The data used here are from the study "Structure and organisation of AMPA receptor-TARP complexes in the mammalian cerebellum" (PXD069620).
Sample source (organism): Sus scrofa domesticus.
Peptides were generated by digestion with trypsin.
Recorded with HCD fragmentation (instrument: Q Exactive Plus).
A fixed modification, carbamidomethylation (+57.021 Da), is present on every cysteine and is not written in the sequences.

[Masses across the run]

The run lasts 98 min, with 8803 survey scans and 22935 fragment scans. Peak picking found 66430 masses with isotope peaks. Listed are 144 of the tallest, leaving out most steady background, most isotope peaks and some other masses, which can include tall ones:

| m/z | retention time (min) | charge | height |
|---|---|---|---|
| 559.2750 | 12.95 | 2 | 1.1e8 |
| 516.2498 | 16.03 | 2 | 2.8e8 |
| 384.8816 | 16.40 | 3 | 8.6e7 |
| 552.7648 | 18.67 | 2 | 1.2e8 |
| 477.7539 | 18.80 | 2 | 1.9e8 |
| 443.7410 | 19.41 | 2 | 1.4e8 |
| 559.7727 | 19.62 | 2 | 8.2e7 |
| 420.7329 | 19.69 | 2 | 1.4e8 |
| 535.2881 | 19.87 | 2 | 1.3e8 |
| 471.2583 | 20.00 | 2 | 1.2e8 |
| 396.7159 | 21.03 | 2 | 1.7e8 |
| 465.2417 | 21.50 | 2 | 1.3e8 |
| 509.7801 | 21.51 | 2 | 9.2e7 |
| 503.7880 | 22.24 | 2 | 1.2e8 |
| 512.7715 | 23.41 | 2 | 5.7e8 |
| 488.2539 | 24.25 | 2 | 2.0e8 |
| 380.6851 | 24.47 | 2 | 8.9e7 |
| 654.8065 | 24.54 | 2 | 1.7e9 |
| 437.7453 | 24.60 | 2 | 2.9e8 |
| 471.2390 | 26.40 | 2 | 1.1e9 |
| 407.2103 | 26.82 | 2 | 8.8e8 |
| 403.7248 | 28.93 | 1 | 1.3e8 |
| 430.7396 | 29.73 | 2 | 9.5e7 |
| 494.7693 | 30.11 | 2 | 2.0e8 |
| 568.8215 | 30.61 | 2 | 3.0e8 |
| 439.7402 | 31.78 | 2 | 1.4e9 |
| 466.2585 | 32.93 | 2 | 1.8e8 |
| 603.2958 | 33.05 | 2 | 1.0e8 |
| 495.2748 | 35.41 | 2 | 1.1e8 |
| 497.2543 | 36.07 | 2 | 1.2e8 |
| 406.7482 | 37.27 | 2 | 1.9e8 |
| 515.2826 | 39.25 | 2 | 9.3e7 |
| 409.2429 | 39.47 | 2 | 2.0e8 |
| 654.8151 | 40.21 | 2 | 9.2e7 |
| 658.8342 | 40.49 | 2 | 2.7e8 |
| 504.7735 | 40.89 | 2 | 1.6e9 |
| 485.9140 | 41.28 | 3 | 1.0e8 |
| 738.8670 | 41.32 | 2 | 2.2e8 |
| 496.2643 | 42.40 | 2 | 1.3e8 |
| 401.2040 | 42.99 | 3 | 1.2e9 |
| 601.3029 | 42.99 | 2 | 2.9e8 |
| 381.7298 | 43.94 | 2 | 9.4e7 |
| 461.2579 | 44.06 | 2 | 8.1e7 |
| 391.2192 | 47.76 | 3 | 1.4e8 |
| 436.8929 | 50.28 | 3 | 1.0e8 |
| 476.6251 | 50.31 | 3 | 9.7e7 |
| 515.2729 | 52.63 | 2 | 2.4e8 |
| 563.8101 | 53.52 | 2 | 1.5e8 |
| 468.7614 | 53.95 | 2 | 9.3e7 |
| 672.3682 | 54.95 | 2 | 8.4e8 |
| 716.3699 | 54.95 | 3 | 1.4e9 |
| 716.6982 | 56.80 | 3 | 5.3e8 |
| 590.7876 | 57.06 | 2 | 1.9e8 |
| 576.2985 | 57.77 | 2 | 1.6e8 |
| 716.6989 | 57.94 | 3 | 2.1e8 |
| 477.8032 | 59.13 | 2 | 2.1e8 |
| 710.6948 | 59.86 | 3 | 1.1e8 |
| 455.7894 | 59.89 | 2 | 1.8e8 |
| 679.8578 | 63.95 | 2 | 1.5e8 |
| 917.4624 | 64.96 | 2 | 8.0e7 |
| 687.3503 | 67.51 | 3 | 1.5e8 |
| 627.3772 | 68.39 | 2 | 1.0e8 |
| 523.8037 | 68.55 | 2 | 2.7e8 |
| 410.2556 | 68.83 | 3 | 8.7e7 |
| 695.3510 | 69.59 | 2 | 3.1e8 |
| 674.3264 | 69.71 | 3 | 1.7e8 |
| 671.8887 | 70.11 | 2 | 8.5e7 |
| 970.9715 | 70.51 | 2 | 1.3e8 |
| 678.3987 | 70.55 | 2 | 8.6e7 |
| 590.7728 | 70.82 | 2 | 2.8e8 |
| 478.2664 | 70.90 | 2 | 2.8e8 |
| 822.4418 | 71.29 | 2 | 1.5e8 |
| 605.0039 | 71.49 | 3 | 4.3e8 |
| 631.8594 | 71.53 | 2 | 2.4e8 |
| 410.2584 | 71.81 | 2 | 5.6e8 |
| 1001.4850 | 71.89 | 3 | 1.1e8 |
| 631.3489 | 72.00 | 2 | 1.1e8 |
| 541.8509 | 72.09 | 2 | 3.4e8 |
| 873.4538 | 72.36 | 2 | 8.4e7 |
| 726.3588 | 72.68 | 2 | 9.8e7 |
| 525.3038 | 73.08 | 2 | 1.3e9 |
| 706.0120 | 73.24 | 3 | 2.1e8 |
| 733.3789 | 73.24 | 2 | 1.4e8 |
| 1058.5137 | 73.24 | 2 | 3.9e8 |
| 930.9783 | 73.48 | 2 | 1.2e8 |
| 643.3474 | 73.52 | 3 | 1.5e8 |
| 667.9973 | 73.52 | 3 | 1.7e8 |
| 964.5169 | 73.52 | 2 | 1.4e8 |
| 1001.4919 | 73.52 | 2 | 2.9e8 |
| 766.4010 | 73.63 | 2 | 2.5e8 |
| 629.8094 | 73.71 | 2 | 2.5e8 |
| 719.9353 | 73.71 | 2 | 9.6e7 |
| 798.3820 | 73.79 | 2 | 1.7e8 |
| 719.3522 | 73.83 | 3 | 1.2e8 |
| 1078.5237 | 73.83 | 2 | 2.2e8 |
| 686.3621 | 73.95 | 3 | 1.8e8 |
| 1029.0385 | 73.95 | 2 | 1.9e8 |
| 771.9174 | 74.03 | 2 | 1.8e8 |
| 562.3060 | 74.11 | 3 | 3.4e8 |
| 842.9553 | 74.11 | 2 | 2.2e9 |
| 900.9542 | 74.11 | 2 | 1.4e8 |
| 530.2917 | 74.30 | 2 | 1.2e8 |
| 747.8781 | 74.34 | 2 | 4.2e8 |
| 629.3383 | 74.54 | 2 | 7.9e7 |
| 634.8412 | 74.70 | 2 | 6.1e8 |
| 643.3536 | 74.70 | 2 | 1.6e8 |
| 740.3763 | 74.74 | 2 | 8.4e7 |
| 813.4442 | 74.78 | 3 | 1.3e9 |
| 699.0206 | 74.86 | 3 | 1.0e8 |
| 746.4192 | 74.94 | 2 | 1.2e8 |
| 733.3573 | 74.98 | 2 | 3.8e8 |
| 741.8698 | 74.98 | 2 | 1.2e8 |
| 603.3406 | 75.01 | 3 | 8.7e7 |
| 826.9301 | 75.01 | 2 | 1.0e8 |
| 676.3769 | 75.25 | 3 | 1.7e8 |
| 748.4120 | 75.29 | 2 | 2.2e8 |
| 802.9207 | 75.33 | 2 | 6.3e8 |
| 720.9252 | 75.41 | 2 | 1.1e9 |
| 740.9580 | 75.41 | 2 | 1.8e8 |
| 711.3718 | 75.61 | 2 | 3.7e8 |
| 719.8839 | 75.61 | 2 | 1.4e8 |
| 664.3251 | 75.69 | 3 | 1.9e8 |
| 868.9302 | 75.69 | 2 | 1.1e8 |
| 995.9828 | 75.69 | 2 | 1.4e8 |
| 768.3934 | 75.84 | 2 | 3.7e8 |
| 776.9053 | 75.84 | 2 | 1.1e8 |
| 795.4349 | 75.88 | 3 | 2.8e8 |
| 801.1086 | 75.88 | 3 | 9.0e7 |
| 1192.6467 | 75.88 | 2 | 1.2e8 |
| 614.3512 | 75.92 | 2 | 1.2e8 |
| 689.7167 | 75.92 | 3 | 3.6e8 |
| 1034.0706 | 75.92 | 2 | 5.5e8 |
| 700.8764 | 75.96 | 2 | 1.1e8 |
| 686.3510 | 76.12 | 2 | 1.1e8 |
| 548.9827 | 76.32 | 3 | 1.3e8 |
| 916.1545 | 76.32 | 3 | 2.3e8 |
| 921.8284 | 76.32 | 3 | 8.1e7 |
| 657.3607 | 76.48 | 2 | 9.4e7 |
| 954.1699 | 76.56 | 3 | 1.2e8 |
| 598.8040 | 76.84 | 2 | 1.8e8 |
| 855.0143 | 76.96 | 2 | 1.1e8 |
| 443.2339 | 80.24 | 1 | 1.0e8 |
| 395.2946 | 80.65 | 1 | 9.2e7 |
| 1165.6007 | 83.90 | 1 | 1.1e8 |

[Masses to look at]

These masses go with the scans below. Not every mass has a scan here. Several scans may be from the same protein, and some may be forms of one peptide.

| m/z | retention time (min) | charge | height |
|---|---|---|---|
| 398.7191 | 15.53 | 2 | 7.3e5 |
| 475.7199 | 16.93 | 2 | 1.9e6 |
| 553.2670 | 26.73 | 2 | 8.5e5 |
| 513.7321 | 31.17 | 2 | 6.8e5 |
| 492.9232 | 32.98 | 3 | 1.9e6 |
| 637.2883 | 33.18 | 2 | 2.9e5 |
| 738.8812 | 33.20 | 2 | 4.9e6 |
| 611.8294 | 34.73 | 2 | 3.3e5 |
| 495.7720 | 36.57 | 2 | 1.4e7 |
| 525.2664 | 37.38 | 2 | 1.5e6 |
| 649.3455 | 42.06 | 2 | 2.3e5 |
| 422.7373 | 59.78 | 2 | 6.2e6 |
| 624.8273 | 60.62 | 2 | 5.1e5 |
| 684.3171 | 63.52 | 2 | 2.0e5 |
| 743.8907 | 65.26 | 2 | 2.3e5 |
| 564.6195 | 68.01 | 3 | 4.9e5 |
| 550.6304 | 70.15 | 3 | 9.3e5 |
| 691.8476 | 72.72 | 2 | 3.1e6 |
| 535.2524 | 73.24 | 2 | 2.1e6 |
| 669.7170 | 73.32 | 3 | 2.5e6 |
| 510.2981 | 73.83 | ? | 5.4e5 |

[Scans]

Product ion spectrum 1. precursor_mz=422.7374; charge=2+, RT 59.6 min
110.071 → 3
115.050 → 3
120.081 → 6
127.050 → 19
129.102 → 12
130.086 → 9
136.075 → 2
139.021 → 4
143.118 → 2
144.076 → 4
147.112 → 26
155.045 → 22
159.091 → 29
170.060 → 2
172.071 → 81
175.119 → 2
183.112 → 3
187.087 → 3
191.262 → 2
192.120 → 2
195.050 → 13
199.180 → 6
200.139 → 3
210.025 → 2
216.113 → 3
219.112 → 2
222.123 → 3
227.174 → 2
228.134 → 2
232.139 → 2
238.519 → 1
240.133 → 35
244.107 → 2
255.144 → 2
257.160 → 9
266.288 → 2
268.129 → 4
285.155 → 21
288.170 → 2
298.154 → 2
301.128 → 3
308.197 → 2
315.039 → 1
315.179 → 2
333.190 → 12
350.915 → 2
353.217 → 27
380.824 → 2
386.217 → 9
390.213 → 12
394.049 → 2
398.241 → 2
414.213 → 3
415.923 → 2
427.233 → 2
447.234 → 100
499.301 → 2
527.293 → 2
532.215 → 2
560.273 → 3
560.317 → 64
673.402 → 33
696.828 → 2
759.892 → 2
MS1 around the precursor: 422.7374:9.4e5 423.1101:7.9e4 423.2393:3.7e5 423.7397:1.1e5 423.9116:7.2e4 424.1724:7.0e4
Suggested sequence: GNLLGGWK [99%]
Interpreted peaks:
115.050,internal GG
129.102,y1-18
130.086,y1-17
144.076,a2
147.112,y1
155.045,b2-17
159.091,immonium W
172.071,b2
199.180,internal LL-28
200.139,internal NL-28
216.113,internal GW-28
227.174,internal LL
228.134,internal NL
244.107,internal GW
257.160,a3
268.129,b3-17
285.155,b3
301.128,internal GGW
315.179,y2-18
333.190,y2
390.213,y3
398.241,b4
414.213,internal LGGW
447.234,y4
560.317,y5
673.402,y6

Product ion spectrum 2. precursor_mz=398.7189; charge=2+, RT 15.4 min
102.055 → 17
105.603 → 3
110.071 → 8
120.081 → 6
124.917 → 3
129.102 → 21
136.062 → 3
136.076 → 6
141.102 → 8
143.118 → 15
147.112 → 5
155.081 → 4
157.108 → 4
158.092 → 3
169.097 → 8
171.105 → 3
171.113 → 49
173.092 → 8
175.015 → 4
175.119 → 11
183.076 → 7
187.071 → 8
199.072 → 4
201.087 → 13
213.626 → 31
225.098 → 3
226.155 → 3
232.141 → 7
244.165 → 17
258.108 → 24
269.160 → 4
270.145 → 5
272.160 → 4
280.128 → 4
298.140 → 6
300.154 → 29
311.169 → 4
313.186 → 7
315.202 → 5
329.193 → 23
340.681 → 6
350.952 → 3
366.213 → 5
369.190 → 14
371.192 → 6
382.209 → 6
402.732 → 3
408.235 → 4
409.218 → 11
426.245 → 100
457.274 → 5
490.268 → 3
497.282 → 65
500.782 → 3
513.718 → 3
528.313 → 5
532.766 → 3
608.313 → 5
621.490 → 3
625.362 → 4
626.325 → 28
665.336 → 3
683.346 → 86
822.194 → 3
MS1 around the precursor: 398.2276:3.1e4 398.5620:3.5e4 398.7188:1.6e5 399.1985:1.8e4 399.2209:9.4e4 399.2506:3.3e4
Suggested sequence: LGEAPPGR [99%]
Interpreted peaks:
102.055,immonium E
141.102,internal AP-28
143.118,a2
155.081,internal PG
157.108,y1-18
158.092,y1-17
169.097,internal AP
171.113,b2
173.092,internal EA-28
175.119,y1
183.076,internal EA-18
187.071,internal GE
201.087,internal EA
213.626,y4(2+)
232.141,y2
258.108,internal GEA
272.160,a3
280.128,internal EAP-18
298.140,internal EAP
300.154,b3
329.193,y3
371.192,b4
408.235,y4-18
409.218,y4-17
426.245,y4
497.282,y5
608.313,y6-18
626.325,y6
665.336,y7-18
683.346,y7

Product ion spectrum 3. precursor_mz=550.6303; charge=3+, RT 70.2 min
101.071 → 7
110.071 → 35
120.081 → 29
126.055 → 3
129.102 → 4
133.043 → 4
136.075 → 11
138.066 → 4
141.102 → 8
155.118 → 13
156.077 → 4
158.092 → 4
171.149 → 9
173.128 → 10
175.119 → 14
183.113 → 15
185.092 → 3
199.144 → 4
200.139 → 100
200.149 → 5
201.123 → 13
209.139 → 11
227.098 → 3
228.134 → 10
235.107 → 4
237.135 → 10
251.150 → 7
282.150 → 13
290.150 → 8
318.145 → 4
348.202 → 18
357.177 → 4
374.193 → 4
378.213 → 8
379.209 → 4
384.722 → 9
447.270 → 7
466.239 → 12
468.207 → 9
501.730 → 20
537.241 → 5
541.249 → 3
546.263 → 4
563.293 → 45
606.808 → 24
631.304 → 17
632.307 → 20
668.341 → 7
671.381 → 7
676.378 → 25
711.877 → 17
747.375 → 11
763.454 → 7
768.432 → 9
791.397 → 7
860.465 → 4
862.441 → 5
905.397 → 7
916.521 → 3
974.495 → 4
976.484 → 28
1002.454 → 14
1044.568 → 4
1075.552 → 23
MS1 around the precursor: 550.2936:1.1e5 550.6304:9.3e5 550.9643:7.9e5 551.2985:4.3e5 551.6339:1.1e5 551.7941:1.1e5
Suggested sequence: NIPLHVNADLPSFGR [99%]
Interpreted peaks:
110.071,immonium H
120.081,immonium F
158.092,y1-17
175.119,y1
185.092,internal PS
200.139,a2
209.139,internal HV-28
228.134,b2
235.107,internal SF
237.135,internal HV
251.150,internal LH
282.150,y5(2+)
348.202,internal PLH
379.209,y3
447.270,internal PLHV
466.239,y4
546.263,y5-17
563.293,y5
606.808,y11(2+)
676.378,y6
711.877,y13(2+)
791.397,y7
862.441,y8
976.484,y9
1075.552,y10

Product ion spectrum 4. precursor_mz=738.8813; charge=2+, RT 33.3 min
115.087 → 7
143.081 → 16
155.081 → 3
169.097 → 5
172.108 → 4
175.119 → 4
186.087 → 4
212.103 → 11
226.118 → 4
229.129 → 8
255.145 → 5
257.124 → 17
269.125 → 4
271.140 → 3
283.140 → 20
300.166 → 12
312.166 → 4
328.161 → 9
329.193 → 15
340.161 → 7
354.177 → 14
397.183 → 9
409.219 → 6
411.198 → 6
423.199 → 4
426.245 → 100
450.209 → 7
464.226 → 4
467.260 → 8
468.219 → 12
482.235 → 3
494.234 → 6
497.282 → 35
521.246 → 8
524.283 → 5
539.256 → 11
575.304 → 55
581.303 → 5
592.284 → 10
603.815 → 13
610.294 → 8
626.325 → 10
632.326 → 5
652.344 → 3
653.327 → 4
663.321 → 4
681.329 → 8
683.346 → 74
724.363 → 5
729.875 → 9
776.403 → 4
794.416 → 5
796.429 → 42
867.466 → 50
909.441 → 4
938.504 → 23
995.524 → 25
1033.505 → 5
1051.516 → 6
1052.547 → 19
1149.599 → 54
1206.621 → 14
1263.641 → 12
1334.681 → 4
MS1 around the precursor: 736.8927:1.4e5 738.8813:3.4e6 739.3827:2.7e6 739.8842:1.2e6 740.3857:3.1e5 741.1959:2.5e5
Against scan 2, this peptide measures about 680.32 Da heavier. The peaks in common include that scan's y1, y3, y4, y5, y6 and y7. Shifted by that mass: that scan's b4 to 1051.516 (b14 here).
Suggested sequence: AAAGGPGGAALGEAPPGR [99%]
Interpreted peaks:
115.087,a2
143.081,b2
155.081,internal GP
169.097,internal AP
175.119,y1
186.087,internal AGG
212.103,internal GGP
257.124,internal AAGG
269.125,internal GGPG
271.140,b4
283.140,internal AGGP
300.166,a5
312.166,y3-17
328.161,b5
329.193,y3
354.177,internal PGGAA
409.219,y4-17
426.245,y4
464.226,b7-18
467.260,internal PGGAAL
482.235,b7
497.282,y5
521.246,b8-18
539.256,b8
575.304,y13(2+)
592.284,b9-18
603.815,y14(2+)
610.294,b9
626.325,y6
632.326,y15(2+)
663.321,b10-18
681.329,b10
683.346,y7
729.875,parent-18(2+)
776.403,b11-18
794.416,b11
796.429,y8
867.466,y9
938.504,y10
995.524,y11
1033.505,b14-18
1051.516,b14
1052.547,y12
1149.599,y13
1206.621,y14
1263.641,y15
1334.681,y16

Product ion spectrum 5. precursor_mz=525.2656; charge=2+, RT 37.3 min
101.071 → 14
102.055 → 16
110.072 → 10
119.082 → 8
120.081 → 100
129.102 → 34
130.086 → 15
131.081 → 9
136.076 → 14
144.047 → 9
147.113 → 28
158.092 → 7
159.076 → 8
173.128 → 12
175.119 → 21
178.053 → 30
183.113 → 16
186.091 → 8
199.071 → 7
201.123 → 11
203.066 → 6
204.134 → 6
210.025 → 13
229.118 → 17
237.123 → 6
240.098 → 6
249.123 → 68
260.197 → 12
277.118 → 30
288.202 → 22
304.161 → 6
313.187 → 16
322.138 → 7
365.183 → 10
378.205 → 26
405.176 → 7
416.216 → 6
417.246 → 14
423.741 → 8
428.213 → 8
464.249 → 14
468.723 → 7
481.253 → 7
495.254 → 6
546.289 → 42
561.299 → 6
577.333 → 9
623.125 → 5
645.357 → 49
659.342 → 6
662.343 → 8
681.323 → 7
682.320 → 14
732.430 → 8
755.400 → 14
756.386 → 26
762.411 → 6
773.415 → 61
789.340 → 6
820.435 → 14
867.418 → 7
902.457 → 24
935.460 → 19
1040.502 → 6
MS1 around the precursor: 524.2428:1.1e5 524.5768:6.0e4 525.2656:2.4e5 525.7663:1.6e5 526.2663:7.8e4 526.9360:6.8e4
Suggested sequence: FEQVEEIR [99%]
Interpreted peaks:
101.071,immonium Q
102.055,immonium E
120.081,immonium F
158.092,y1-17
175.119,y1
201.123,internal VE-28
229.118,internal VE
249.123,a2
277.118,b2
288.202,y2
378.205,y6-18(2+)
405.176,b3
417.246,y3
546.289,y4
645.357,y5
755.400,y6-18
756.386,y6-17
773.415,y6
902.457,y7

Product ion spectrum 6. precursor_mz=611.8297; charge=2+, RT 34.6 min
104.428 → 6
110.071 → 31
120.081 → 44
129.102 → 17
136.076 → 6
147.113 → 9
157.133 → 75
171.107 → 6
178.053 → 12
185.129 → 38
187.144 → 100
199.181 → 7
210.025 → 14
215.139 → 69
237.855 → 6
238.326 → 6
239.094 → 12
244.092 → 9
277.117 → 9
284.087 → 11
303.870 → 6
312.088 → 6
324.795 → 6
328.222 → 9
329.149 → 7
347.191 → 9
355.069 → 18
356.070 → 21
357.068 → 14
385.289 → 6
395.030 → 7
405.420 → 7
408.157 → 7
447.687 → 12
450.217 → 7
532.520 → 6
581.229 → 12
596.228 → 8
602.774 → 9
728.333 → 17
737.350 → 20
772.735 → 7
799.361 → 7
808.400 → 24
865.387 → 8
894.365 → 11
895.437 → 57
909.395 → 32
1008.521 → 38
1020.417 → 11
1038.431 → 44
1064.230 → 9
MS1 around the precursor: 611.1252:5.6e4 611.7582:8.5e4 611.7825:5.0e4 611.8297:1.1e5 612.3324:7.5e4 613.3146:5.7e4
Suggested sequence: TLISASSDTTVK [75%]; another sequence or form [25%]
Interpreted peaks:
129.102,y1-18
147.113,y1
187.144,a2
215.139,b2
328.222,b3
808.400,y8
895.437,y9
1008.521,y10

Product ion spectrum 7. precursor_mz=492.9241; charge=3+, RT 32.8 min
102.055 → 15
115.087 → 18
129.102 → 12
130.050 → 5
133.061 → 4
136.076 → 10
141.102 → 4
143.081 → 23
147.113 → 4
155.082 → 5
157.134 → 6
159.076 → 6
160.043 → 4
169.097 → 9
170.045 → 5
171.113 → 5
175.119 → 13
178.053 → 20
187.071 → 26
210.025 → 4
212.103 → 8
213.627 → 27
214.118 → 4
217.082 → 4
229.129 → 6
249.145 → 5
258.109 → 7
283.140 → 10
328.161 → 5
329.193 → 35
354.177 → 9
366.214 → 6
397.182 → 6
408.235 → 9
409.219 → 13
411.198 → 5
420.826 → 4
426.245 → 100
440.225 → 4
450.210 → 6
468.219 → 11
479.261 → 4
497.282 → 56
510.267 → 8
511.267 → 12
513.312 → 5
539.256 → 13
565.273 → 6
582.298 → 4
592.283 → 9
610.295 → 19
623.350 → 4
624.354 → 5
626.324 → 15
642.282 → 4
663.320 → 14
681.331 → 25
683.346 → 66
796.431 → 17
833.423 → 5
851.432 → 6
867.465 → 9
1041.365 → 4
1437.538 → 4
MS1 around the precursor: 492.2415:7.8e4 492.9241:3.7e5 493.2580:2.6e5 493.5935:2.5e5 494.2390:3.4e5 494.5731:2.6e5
Same neutral mass as scan 4, in a different charge state. Shared peaks include scan 4's y1, y3, y4, y5, y6, y7, y8 and y9.
Suggested sequence: AAAGGPGGAALGEAPPGR [99%]
Interpreted peaks:
102.055,immonium E
115.087,a2
141.102,internal AP-28
143.081,b2
155.082,internal GP
159.076,internal GE-28
169.097,internal AP
171.113,internal LG
175.119,y1
187.071,internal GE
212.103,internal GGP
213.627,y4(2+)
214.118,b3
249.145,y5(2+)
258.109,internal GEA
283.140,internal AGGP
328.161,b5
329.193,y3
354.177,internal PGGAA
408.235,y4-18
409.219,y4-17
426.245,y4
497.282,y5
539.256,b8
582.298,a9
592.283,b9-18
610.295,b9
626.324,y6
663.320,b10-18
681.331,b10
683.346,y7
796.431,y8
833.423,b12-18
851.432,b12
867.465,y9

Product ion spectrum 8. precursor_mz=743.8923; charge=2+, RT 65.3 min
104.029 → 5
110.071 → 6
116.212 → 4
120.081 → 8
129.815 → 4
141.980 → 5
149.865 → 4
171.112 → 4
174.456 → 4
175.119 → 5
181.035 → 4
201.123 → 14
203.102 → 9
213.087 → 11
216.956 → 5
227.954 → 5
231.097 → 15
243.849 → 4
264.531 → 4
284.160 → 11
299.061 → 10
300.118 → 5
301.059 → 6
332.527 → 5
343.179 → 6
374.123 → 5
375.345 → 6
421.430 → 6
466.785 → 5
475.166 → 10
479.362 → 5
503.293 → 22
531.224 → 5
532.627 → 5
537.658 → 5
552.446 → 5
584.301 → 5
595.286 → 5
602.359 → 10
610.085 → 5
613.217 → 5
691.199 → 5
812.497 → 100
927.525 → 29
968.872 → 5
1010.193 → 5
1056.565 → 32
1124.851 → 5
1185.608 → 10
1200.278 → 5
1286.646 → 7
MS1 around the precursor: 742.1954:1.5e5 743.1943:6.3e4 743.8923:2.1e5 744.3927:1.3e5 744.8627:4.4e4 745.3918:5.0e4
Suggested sequence: LSTEEDPLVQSLR [99%]
Interpreted peaks:
175.119,y1
201.123,b2
203.102,internal TE-28
213.087,internal DP
231.097,internal TE
284.160,b3-18
475.166,internal TEED
503.293,y4
584.301,y10-18(2+)
602.359,y5
812.497,y7
927.525,y8
1056.565,y9
1185.608,y10
1286.646,y11

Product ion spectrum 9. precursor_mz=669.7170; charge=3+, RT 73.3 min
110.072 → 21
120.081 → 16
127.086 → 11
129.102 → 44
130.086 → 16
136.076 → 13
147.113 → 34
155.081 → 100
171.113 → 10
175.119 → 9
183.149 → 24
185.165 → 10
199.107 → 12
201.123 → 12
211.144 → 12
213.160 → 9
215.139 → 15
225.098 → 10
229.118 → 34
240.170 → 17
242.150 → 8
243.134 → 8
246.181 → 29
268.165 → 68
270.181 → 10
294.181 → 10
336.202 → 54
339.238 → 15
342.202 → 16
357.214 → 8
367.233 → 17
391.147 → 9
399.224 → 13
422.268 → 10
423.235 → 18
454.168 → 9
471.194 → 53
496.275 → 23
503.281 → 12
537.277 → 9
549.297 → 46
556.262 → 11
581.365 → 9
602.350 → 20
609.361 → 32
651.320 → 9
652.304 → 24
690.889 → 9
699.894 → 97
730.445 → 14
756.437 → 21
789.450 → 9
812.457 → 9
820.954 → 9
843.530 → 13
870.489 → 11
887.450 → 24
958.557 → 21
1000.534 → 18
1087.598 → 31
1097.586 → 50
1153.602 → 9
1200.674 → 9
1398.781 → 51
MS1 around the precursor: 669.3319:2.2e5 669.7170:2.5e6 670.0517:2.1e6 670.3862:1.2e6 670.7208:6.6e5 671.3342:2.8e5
Suggested sequence: PGIVELPTLEDLKVQEVK [99%]
Interpreted peaks:
127.086,a2
129.102,y1-18
130.086,y1-17
147.113,y1
155.081,b2
171.113,internal GI
183.149,internal LP-28
185.165,internal IV-28
199.107,internal PT
201.123,internal VE-28
211.144,internal LP
213.160,internal IV
215.139,internal TL
229.118,internal VE
240.170,a3
243.134,internal EL
246.181,y2
268.165,b3
270.181,internal GIV
339.238,a4
342.202,internal IVE
357.214,y3-18
367.233,b4
399.224,internal GIVE
422.268,y7(2+)
496.275,b5
503.281,y4
556.262,internal PTLED
581.365,a6
602.350,y5
609.361,b6
690.889,y12-18(2+)
699.894,y12(2+)
730.445,y6
756.437,y13(2+)
789.450,b8-18
820.954,y14(2+)
843.530,y7
870.489,y15(2+)
958.557,y8
1087.598,y9
1200.674,y10
1398.781,y12

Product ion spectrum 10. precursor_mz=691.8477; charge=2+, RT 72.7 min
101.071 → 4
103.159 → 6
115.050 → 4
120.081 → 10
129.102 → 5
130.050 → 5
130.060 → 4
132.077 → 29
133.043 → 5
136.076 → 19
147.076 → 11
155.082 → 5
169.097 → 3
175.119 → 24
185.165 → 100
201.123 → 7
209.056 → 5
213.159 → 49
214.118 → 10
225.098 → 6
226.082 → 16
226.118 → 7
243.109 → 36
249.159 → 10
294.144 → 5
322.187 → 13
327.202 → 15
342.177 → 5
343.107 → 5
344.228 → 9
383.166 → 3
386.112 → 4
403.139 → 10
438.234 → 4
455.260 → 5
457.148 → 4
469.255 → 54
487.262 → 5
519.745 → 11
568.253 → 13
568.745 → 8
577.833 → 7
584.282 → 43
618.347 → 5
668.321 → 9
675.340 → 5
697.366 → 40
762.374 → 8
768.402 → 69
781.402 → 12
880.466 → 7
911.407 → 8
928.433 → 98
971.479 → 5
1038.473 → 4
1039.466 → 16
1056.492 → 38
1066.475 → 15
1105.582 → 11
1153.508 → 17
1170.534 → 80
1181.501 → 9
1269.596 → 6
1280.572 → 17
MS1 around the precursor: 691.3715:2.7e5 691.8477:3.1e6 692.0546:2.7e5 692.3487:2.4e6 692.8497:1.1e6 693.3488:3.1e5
Suggested sequence: LVNQCALDFFR [99%]
Interpreted peaks:
101.071,immonium Q
120.081,immonium F
133.043,immonium C(cam)
175.119,y1
185.165,a2
213.159,b2
214.118,internal VN
243.109,internal NQ
322.187,y2
327.202,b3
342.177,internal VNQ
403.139,internal NQC
438.234,b4-17
455.260,b4
469.255,y3
519.745,y8-18(2+)
584.282,y4
668.321,b6-18
697.366,y5
768.402,y6
781.402,b7-18
911.407,y7-17
928.433,y7
1038.473,y8-18
1039.466,y8-17
1056.492,y8
1153.508,y9-17
1170.534,y9
1269.596,y10

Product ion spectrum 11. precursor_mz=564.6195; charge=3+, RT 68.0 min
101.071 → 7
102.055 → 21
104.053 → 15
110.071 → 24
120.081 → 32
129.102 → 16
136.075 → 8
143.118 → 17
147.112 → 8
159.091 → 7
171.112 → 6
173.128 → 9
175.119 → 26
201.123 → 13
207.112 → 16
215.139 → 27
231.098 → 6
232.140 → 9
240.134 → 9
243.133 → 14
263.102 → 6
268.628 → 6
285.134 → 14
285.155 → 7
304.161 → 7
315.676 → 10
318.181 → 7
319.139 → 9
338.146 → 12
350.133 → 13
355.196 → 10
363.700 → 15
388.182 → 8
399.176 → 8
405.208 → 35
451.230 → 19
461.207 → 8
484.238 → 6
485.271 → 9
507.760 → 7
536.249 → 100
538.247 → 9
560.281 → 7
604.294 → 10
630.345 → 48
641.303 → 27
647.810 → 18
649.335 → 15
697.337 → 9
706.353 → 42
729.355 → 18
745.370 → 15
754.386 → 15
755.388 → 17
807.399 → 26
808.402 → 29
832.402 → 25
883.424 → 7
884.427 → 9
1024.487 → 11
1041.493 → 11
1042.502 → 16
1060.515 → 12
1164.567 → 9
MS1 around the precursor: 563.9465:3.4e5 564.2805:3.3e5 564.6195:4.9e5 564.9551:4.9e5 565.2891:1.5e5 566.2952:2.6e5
Suggested sequence: QGVLSFDLSDPEKEK [99%]
Interpreted peaks:
101.071,a1
102.055,immonium E
120.081,immonium F
129.102,y1-18
147.112,y1
285.155,b3
315.676,y5(2+)
350.133,internal SFD
355.196,internal PEK
484.238,internal PEKE
485.271,b5
604.294,y10(2+)
630.345,y5
647.810,y11(2+)
729.355,b7-18
745.370,y6
832.402,y7
1042.502,y9-18
1060.515,y9

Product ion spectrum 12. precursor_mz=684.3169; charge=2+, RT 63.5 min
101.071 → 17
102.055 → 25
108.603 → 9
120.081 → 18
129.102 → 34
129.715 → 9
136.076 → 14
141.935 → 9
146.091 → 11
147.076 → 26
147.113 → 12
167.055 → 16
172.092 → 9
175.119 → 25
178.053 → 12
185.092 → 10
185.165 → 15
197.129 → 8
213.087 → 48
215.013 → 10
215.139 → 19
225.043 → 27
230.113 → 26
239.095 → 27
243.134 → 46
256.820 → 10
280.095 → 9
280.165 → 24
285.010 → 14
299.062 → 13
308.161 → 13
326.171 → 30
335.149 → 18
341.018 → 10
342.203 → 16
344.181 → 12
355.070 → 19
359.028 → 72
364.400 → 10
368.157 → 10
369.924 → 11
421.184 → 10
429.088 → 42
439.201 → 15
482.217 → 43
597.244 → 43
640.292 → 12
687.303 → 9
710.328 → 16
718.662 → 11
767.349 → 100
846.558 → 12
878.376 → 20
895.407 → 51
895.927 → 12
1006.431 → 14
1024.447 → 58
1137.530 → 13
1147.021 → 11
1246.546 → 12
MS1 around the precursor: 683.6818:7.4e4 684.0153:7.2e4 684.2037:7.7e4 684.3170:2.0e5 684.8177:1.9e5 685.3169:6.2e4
Suggested sequence: ETLEQGLDFCR [99%]
Interpreted peaks:
101.071,immonium Q
102.055,a1
120.081,immonium F
175.119,y1
197.129,internal TL-18
213.087,b2-18
215.139,internal TL
243.134,internal LE
326.171,b3-18
335.149,y2
344.181,b3
439.201,y7-18(2+)
482.217,y3
597.244,y4
640.292,b6-18
710.328,y5
767.349,y6
878.376,y7-17
895.407,y7
1006.431,y8-18
1024.447,y8
1137.530,y9

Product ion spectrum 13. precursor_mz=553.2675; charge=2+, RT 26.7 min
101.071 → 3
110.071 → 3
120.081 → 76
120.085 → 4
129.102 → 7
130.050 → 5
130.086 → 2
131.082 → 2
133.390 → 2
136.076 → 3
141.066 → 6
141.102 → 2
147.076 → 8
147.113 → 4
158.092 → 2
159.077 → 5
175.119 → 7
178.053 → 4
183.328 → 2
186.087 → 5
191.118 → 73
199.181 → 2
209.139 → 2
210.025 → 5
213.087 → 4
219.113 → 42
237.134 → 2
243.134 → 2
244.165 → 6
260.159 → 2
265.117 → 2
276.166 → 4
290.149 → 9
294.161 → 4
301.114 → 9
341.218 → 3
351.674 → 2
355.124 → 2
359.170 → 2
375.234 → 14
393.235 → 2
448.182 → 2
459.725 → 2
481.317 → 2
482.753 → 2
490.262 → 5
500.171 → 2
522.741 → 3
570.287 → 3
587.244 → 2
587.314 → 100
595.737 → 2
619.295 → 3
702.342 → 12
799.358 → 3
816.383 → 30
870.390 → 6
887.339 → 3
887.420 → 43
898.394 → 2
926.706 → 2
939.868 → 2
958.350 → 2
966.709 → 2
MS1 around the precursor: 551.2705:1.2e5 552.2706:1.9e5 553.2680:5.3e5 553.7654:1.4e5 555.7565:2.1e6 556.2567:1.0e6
Suggested sequence: AFANDPDVTR [99%]
Interpreted peaks:
120.081,immonium F
158.092,y1-17
175.119,y1
186.087,internal AN
191.118,a2
213.087,internal DP
219.113,b2
276.166,y2
290.149,b3
294.161,y5(2+)
301.114,internal AND
351.674,y6(2+)
375.234,y3
448.182,internal FAND
490.262,y4
570.287,y5-17
587.314,y5
702.342,y6
799.358,y7-17
816.383,y7
870.390,y8-17
887.420,y8

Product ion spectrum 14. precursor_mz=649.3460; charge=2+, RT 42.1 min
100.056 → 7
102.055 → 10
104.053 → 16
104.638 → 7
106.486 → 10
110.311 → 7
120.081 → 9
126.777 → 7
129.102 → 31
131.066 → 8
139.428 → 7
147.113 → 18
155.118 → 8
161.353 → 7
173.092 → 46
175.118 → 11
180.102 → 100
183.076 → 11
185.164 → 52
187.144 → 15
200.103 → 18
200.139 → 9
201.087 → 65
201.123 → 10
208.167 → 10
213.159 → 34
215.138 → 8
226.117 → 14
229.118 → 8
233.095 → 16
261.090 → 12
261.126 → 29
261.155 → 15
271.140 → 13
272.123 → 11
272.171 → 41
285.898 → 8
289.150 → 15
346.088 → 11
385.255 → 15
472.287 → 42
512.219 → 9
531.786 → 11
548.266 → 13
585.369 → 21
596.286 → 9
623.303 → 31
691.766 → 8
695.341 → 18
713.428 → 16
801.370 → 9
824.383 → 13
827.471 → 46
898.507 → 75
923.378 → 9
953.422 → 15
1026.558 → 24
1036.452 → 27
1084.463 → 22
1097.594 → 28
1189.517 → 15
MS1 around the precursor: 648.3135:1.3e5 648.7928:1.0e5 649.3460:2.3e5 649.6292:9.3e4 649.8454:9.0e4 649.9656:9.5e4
Suggested sequence: AEAQANQISLPR [99%]
Interpreted peaks:
102.055,immonium E
173.092,a2
175.118,y1
183.076,b2-18
201.087,b2
271.140,internal AQA
272.123,b3
272.171,y2
385.255,y3
472.287,y4
585.369,y5
713.428,y6
827.471,y7
898.507,y8
1026.558,y9
1097.594,y10

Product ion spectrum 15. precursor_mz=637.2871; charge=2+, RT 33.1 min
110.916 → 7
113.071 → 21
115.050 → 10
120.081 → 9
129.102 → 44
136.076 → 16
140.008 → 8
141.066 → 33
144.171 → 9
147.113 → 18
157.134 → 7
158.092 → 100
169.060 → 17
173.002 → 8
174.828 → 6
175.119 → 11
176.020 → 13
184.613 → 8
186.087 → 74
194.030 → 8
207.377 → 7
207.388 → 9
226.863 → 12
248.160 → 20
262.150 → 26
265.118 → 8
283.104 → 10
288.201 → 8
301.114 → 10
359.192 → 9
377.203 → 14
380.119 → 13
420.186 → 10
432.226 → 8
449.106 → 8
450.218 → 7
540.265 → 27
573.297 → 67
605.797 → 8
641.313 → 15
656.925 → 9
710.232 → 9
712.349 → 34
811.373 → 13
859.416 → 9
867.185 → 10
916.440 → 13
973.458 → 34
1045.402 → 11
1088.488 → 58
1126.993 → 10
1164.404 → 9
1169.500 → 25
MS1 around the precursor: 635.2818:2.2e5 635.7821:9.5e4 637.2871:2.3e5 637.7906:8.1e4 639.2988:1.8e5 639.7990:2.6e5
Suggested sequence: NADGGFATYETK [99%]
Interpreted peaks:
115.050,internal GG
120.081,immonium F
129.102,y1-18
136.076,immonium Y
147.113,y1
158.092,a2
169.060,b2-17
186.087,b2
248.160,y2
265.118,internal TY
283.104,b3-18
301.114,b3
359.192,y3-18
377.203,y3
540.265,y4
641.313,y5
712.349,y6
859.416,y7
916.440,y8
973.458,y9
1088.488,y10

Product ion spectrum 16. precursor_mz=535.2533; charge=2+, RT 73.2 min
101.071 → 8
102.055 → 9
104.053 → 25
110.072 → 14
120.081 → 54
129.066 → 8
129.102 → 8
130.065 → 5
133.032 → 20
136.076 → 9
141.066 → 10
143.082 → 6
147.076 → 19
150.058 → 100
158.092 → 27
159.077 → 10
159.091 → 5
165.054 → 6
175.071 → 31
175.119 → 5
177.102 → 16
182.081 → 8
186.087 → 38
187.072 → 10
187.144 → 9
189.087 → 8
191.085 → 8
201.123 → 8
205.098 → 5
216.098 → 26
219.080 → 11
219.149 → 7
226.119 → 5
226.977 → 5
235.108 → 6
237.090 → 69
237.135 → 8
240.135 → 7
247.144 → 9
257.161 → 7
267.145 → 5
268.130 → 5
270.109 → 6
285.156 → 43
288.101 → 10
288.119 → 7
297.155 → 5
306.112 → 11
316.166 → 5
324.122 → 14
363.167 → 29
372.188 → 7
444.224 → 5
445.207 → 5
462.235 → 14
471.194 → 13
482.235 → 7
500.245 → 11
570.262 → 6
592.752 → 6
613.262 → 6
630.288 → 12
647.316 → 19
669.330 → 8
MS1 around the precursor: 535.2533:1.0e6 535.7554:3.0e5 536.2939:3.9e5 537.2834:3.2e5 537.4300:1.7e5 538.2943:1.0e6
Suggested sequence: NAVSQFVSSM [99%]
Interpreted peaks:
101.071,immonium Q
104.053,immonium M
120.081,immonium F
147.076,internal SS-28
150.058,y1
158.092,a2
175.071,internal SS
186.087,b2
216.098,internal SQ
219.080,y2-18
219.149,internal FV-28
237.090,y2
247.144,internal FV
257.161,a3
267.145,b3-18
268.130,b3-17
285.156,b3
306.112,y3-18
324.122,y3
363.167,internal SQF
372.188,b4
462.235,internal VSQF
482.235,b5-18
500.245,b5
570.262,y5
630.288,b6-17
647.316,b6

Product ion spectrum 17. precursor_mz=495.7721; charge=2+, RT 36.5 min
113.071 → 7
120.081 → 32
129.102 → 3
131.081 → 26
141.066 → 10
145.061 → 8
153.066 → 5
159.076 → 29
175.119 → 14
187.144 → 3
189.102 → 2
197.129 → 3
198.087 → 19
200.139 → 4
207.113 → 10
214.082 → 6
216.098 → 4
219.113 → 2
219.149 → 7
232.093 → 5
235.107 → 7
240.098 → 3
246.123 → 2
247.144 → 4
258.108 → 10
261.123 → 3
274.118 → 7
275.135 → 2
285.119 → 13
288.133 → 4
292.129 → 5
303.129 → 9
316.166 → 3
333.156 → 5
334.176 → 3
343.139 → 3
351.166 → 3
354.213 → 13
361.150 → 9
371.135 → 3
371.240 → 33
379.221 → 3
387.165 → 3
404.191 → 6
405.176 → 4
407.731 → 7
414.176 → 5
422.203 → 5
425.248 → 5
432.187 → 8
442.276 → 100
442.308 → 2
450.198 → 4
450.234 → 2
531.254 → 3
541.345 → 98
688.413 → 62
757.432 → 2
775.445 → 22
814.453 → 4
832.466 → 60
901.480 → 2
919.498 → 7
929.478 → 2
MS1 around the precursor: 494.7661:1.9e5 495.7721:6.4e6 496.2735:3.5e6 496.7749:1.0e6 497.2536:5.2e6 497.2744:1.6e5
Suggested sequence: ASGSFVAPVR [99%]
Interpreted peaks:
120.081,immonium F
131.081,a2
141.066,b2-18
145.061,internal SG
159.076,b2
175.119,y1
197.129,internal PV
198.087,b3-18
207.113,internal SF-28
214.082,internal SGS-18
216.098,b3
219.149,internal FV-28
232.093,internal SGS
235.107,internal SF
247.144,internal FV
274.118,internal GSF-18
275.135,a4
285.119,b4-18
292.129,internal GSF
303.129,b4
316.166,internal SFV-18
334.176,internal SFV
354.213,y3-17
371.240,y3
379.221,y7-18(2+)
407.731,y8-18(2+)
422.203,a5
425.248,y4-17
432.187,b5-18
442.276,y4
450.198,b5
531.254,b6-18
541.345,y5
688.413,y6
757.432,y7-18
775.445,y7
814.453,y8-18
832.466,y8
901.480,y9-18
919.498,y9

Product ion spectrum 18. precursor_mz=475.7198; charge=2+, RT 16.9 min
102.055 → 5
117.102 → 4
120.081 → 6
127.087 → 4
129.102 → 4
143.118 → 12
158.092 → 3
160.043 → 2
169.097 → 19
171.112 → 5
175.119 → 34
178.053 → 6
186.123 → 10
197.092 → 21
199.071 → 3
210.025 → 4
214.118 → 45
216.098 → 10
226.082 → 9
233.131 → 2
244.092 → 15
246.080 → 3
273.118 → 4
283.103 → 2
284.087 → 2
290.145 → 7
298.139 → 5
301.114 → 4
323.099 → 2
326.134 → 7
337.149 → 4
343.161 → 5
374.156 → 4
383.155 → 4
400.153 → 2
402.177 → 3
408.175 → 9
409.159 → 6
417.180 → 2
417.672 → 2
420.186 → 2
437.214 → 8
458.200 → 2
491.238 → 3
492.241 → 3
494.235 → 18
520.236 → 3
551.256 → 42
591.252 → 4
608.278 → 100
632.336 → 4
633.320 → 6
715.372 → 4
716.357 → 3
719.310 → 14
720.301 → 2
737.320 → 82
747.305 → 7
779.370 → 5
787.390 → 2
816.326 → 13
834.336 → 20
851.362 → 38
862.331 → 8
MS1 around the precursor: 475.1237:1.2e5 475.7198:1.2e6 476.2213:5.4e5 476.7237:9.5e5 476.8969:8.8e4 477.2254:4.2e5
Suggested sequence: VNEGGGFDR [99%]
Interpreted peaks:
102.055,immonium E
120.081,immonium F
158.092,y1-17
175.119,y1
186.123,a2
197.092,b2-17
214.118,b2
216.098,internal NE-28
226.082,internal NE-18
244.092,internal NE
273.118,y2-17
283.103,internal NEG-18
290.145,y2
301.114,internal NEG
326.134,b3-17
343.161,b3
383.155,b4-17
417.180,y8-18(2+)
417.672,y8-17(2+)
420.186,y3-17
437.214,y3
494.235,y4
551.256,y5
591.252,y6-17
608.278,y6
719.310,y7-18
737.320,y7
834.336,y8-17
851.362,y8

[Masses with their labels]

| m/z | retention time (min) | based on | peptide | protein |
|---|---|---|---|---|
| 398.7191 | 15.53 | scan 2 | LGEAPPGR | Cerebellin 3 (A0A8D0X181) |
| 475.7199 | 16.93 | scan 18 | VNEGGGFDR | Cerebellin 3 (A0A8D0X181) |
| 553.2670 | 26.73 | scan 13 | AFANDPDVTR | Cerebellin 3 (A0A8D0X181) |
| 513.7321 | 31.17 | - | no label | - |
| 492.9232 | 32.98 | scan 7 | AAAGGPGGAALGEAPPGR | Cerebellin 3 (A0A8D0X181) |
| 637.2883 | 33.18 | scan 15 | NADGGFATYETK | LSS |
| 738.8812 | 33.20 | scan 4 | AAAGGPGGAALGEAPPGR | Cerebellin 3 (A0A8D0X181) |
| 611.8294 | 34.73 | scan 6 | TLISASSDTTVK (uncertain) | WDR48, if the peptide is right |
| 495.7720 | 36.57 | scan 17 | ASGSFVAPVR | Cerebellin 3 (A0A8D0X181) |
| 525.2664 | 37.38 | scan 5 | FEQVEEIR | STX1B |
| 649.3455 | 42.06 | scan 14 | AEAQANQISLPR | COMM domain-containing protein 9 isoform 1 (A0A480PVP5) |
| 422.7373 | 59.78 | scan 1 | GNLLGGWK | Cerebellin 3 (A0A8D0X181) |
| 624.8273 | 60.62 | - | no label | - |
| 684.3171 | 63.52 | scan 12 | ETLEQGLDFCR | LSS |
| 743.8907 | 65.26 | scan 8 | LSTEEDPLVQSLR | LSS |
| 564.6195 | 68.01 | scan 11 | QGVLSFDLSDPEKEK | TRAPPC11 |
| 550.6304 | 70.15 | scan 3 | NIPLHVNADLPSFGR | TRAPPC11 |
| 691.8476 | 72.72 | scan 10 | LVNQCALDFFR | NDUFA8 |
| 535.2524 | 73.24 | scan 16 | NAVSQFVSSM | Cytochrome b-c1 complex subunit Rieske, mitochondrial (A0A480EHC1) |
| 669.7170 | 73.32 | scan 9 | PGIVELPTLEDLKVQEVK | NDUFA8 |
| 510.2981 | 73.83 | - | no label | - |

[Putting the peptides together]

- Scans 1, 2, 4, 7, 13, 17 and 18: 6 peptides of Cerebellin 3 (A0A8D0X181). These scans cover residues 54-71, 103-121, 153-162 and 186-193 of its 205 residues.
- Scans 3 and 11: 2 peptides of Trafficking protein particle complex subunit 11 (TRAPPC11, A0A8D0JJ77). These scans cover residues 399-413 and 1011-1025 of its 1134 residues.
- Scans 8, 12 and 15: 3 peptides of Terpene cyclase/mutase family member (LSS, A0A4X1T3J6). These scans cover residues 249-261, 496-507 and 582-592 of its 838 residues.
- Scans 9 and 10: 2 peptides of NADH dehydrogenase [ubiquinone] 1 alpha subcomplex subunit 8 (NDUFA8, F1SLR1). These scans cover residues 79-96 and 139-149 of its 249 residues.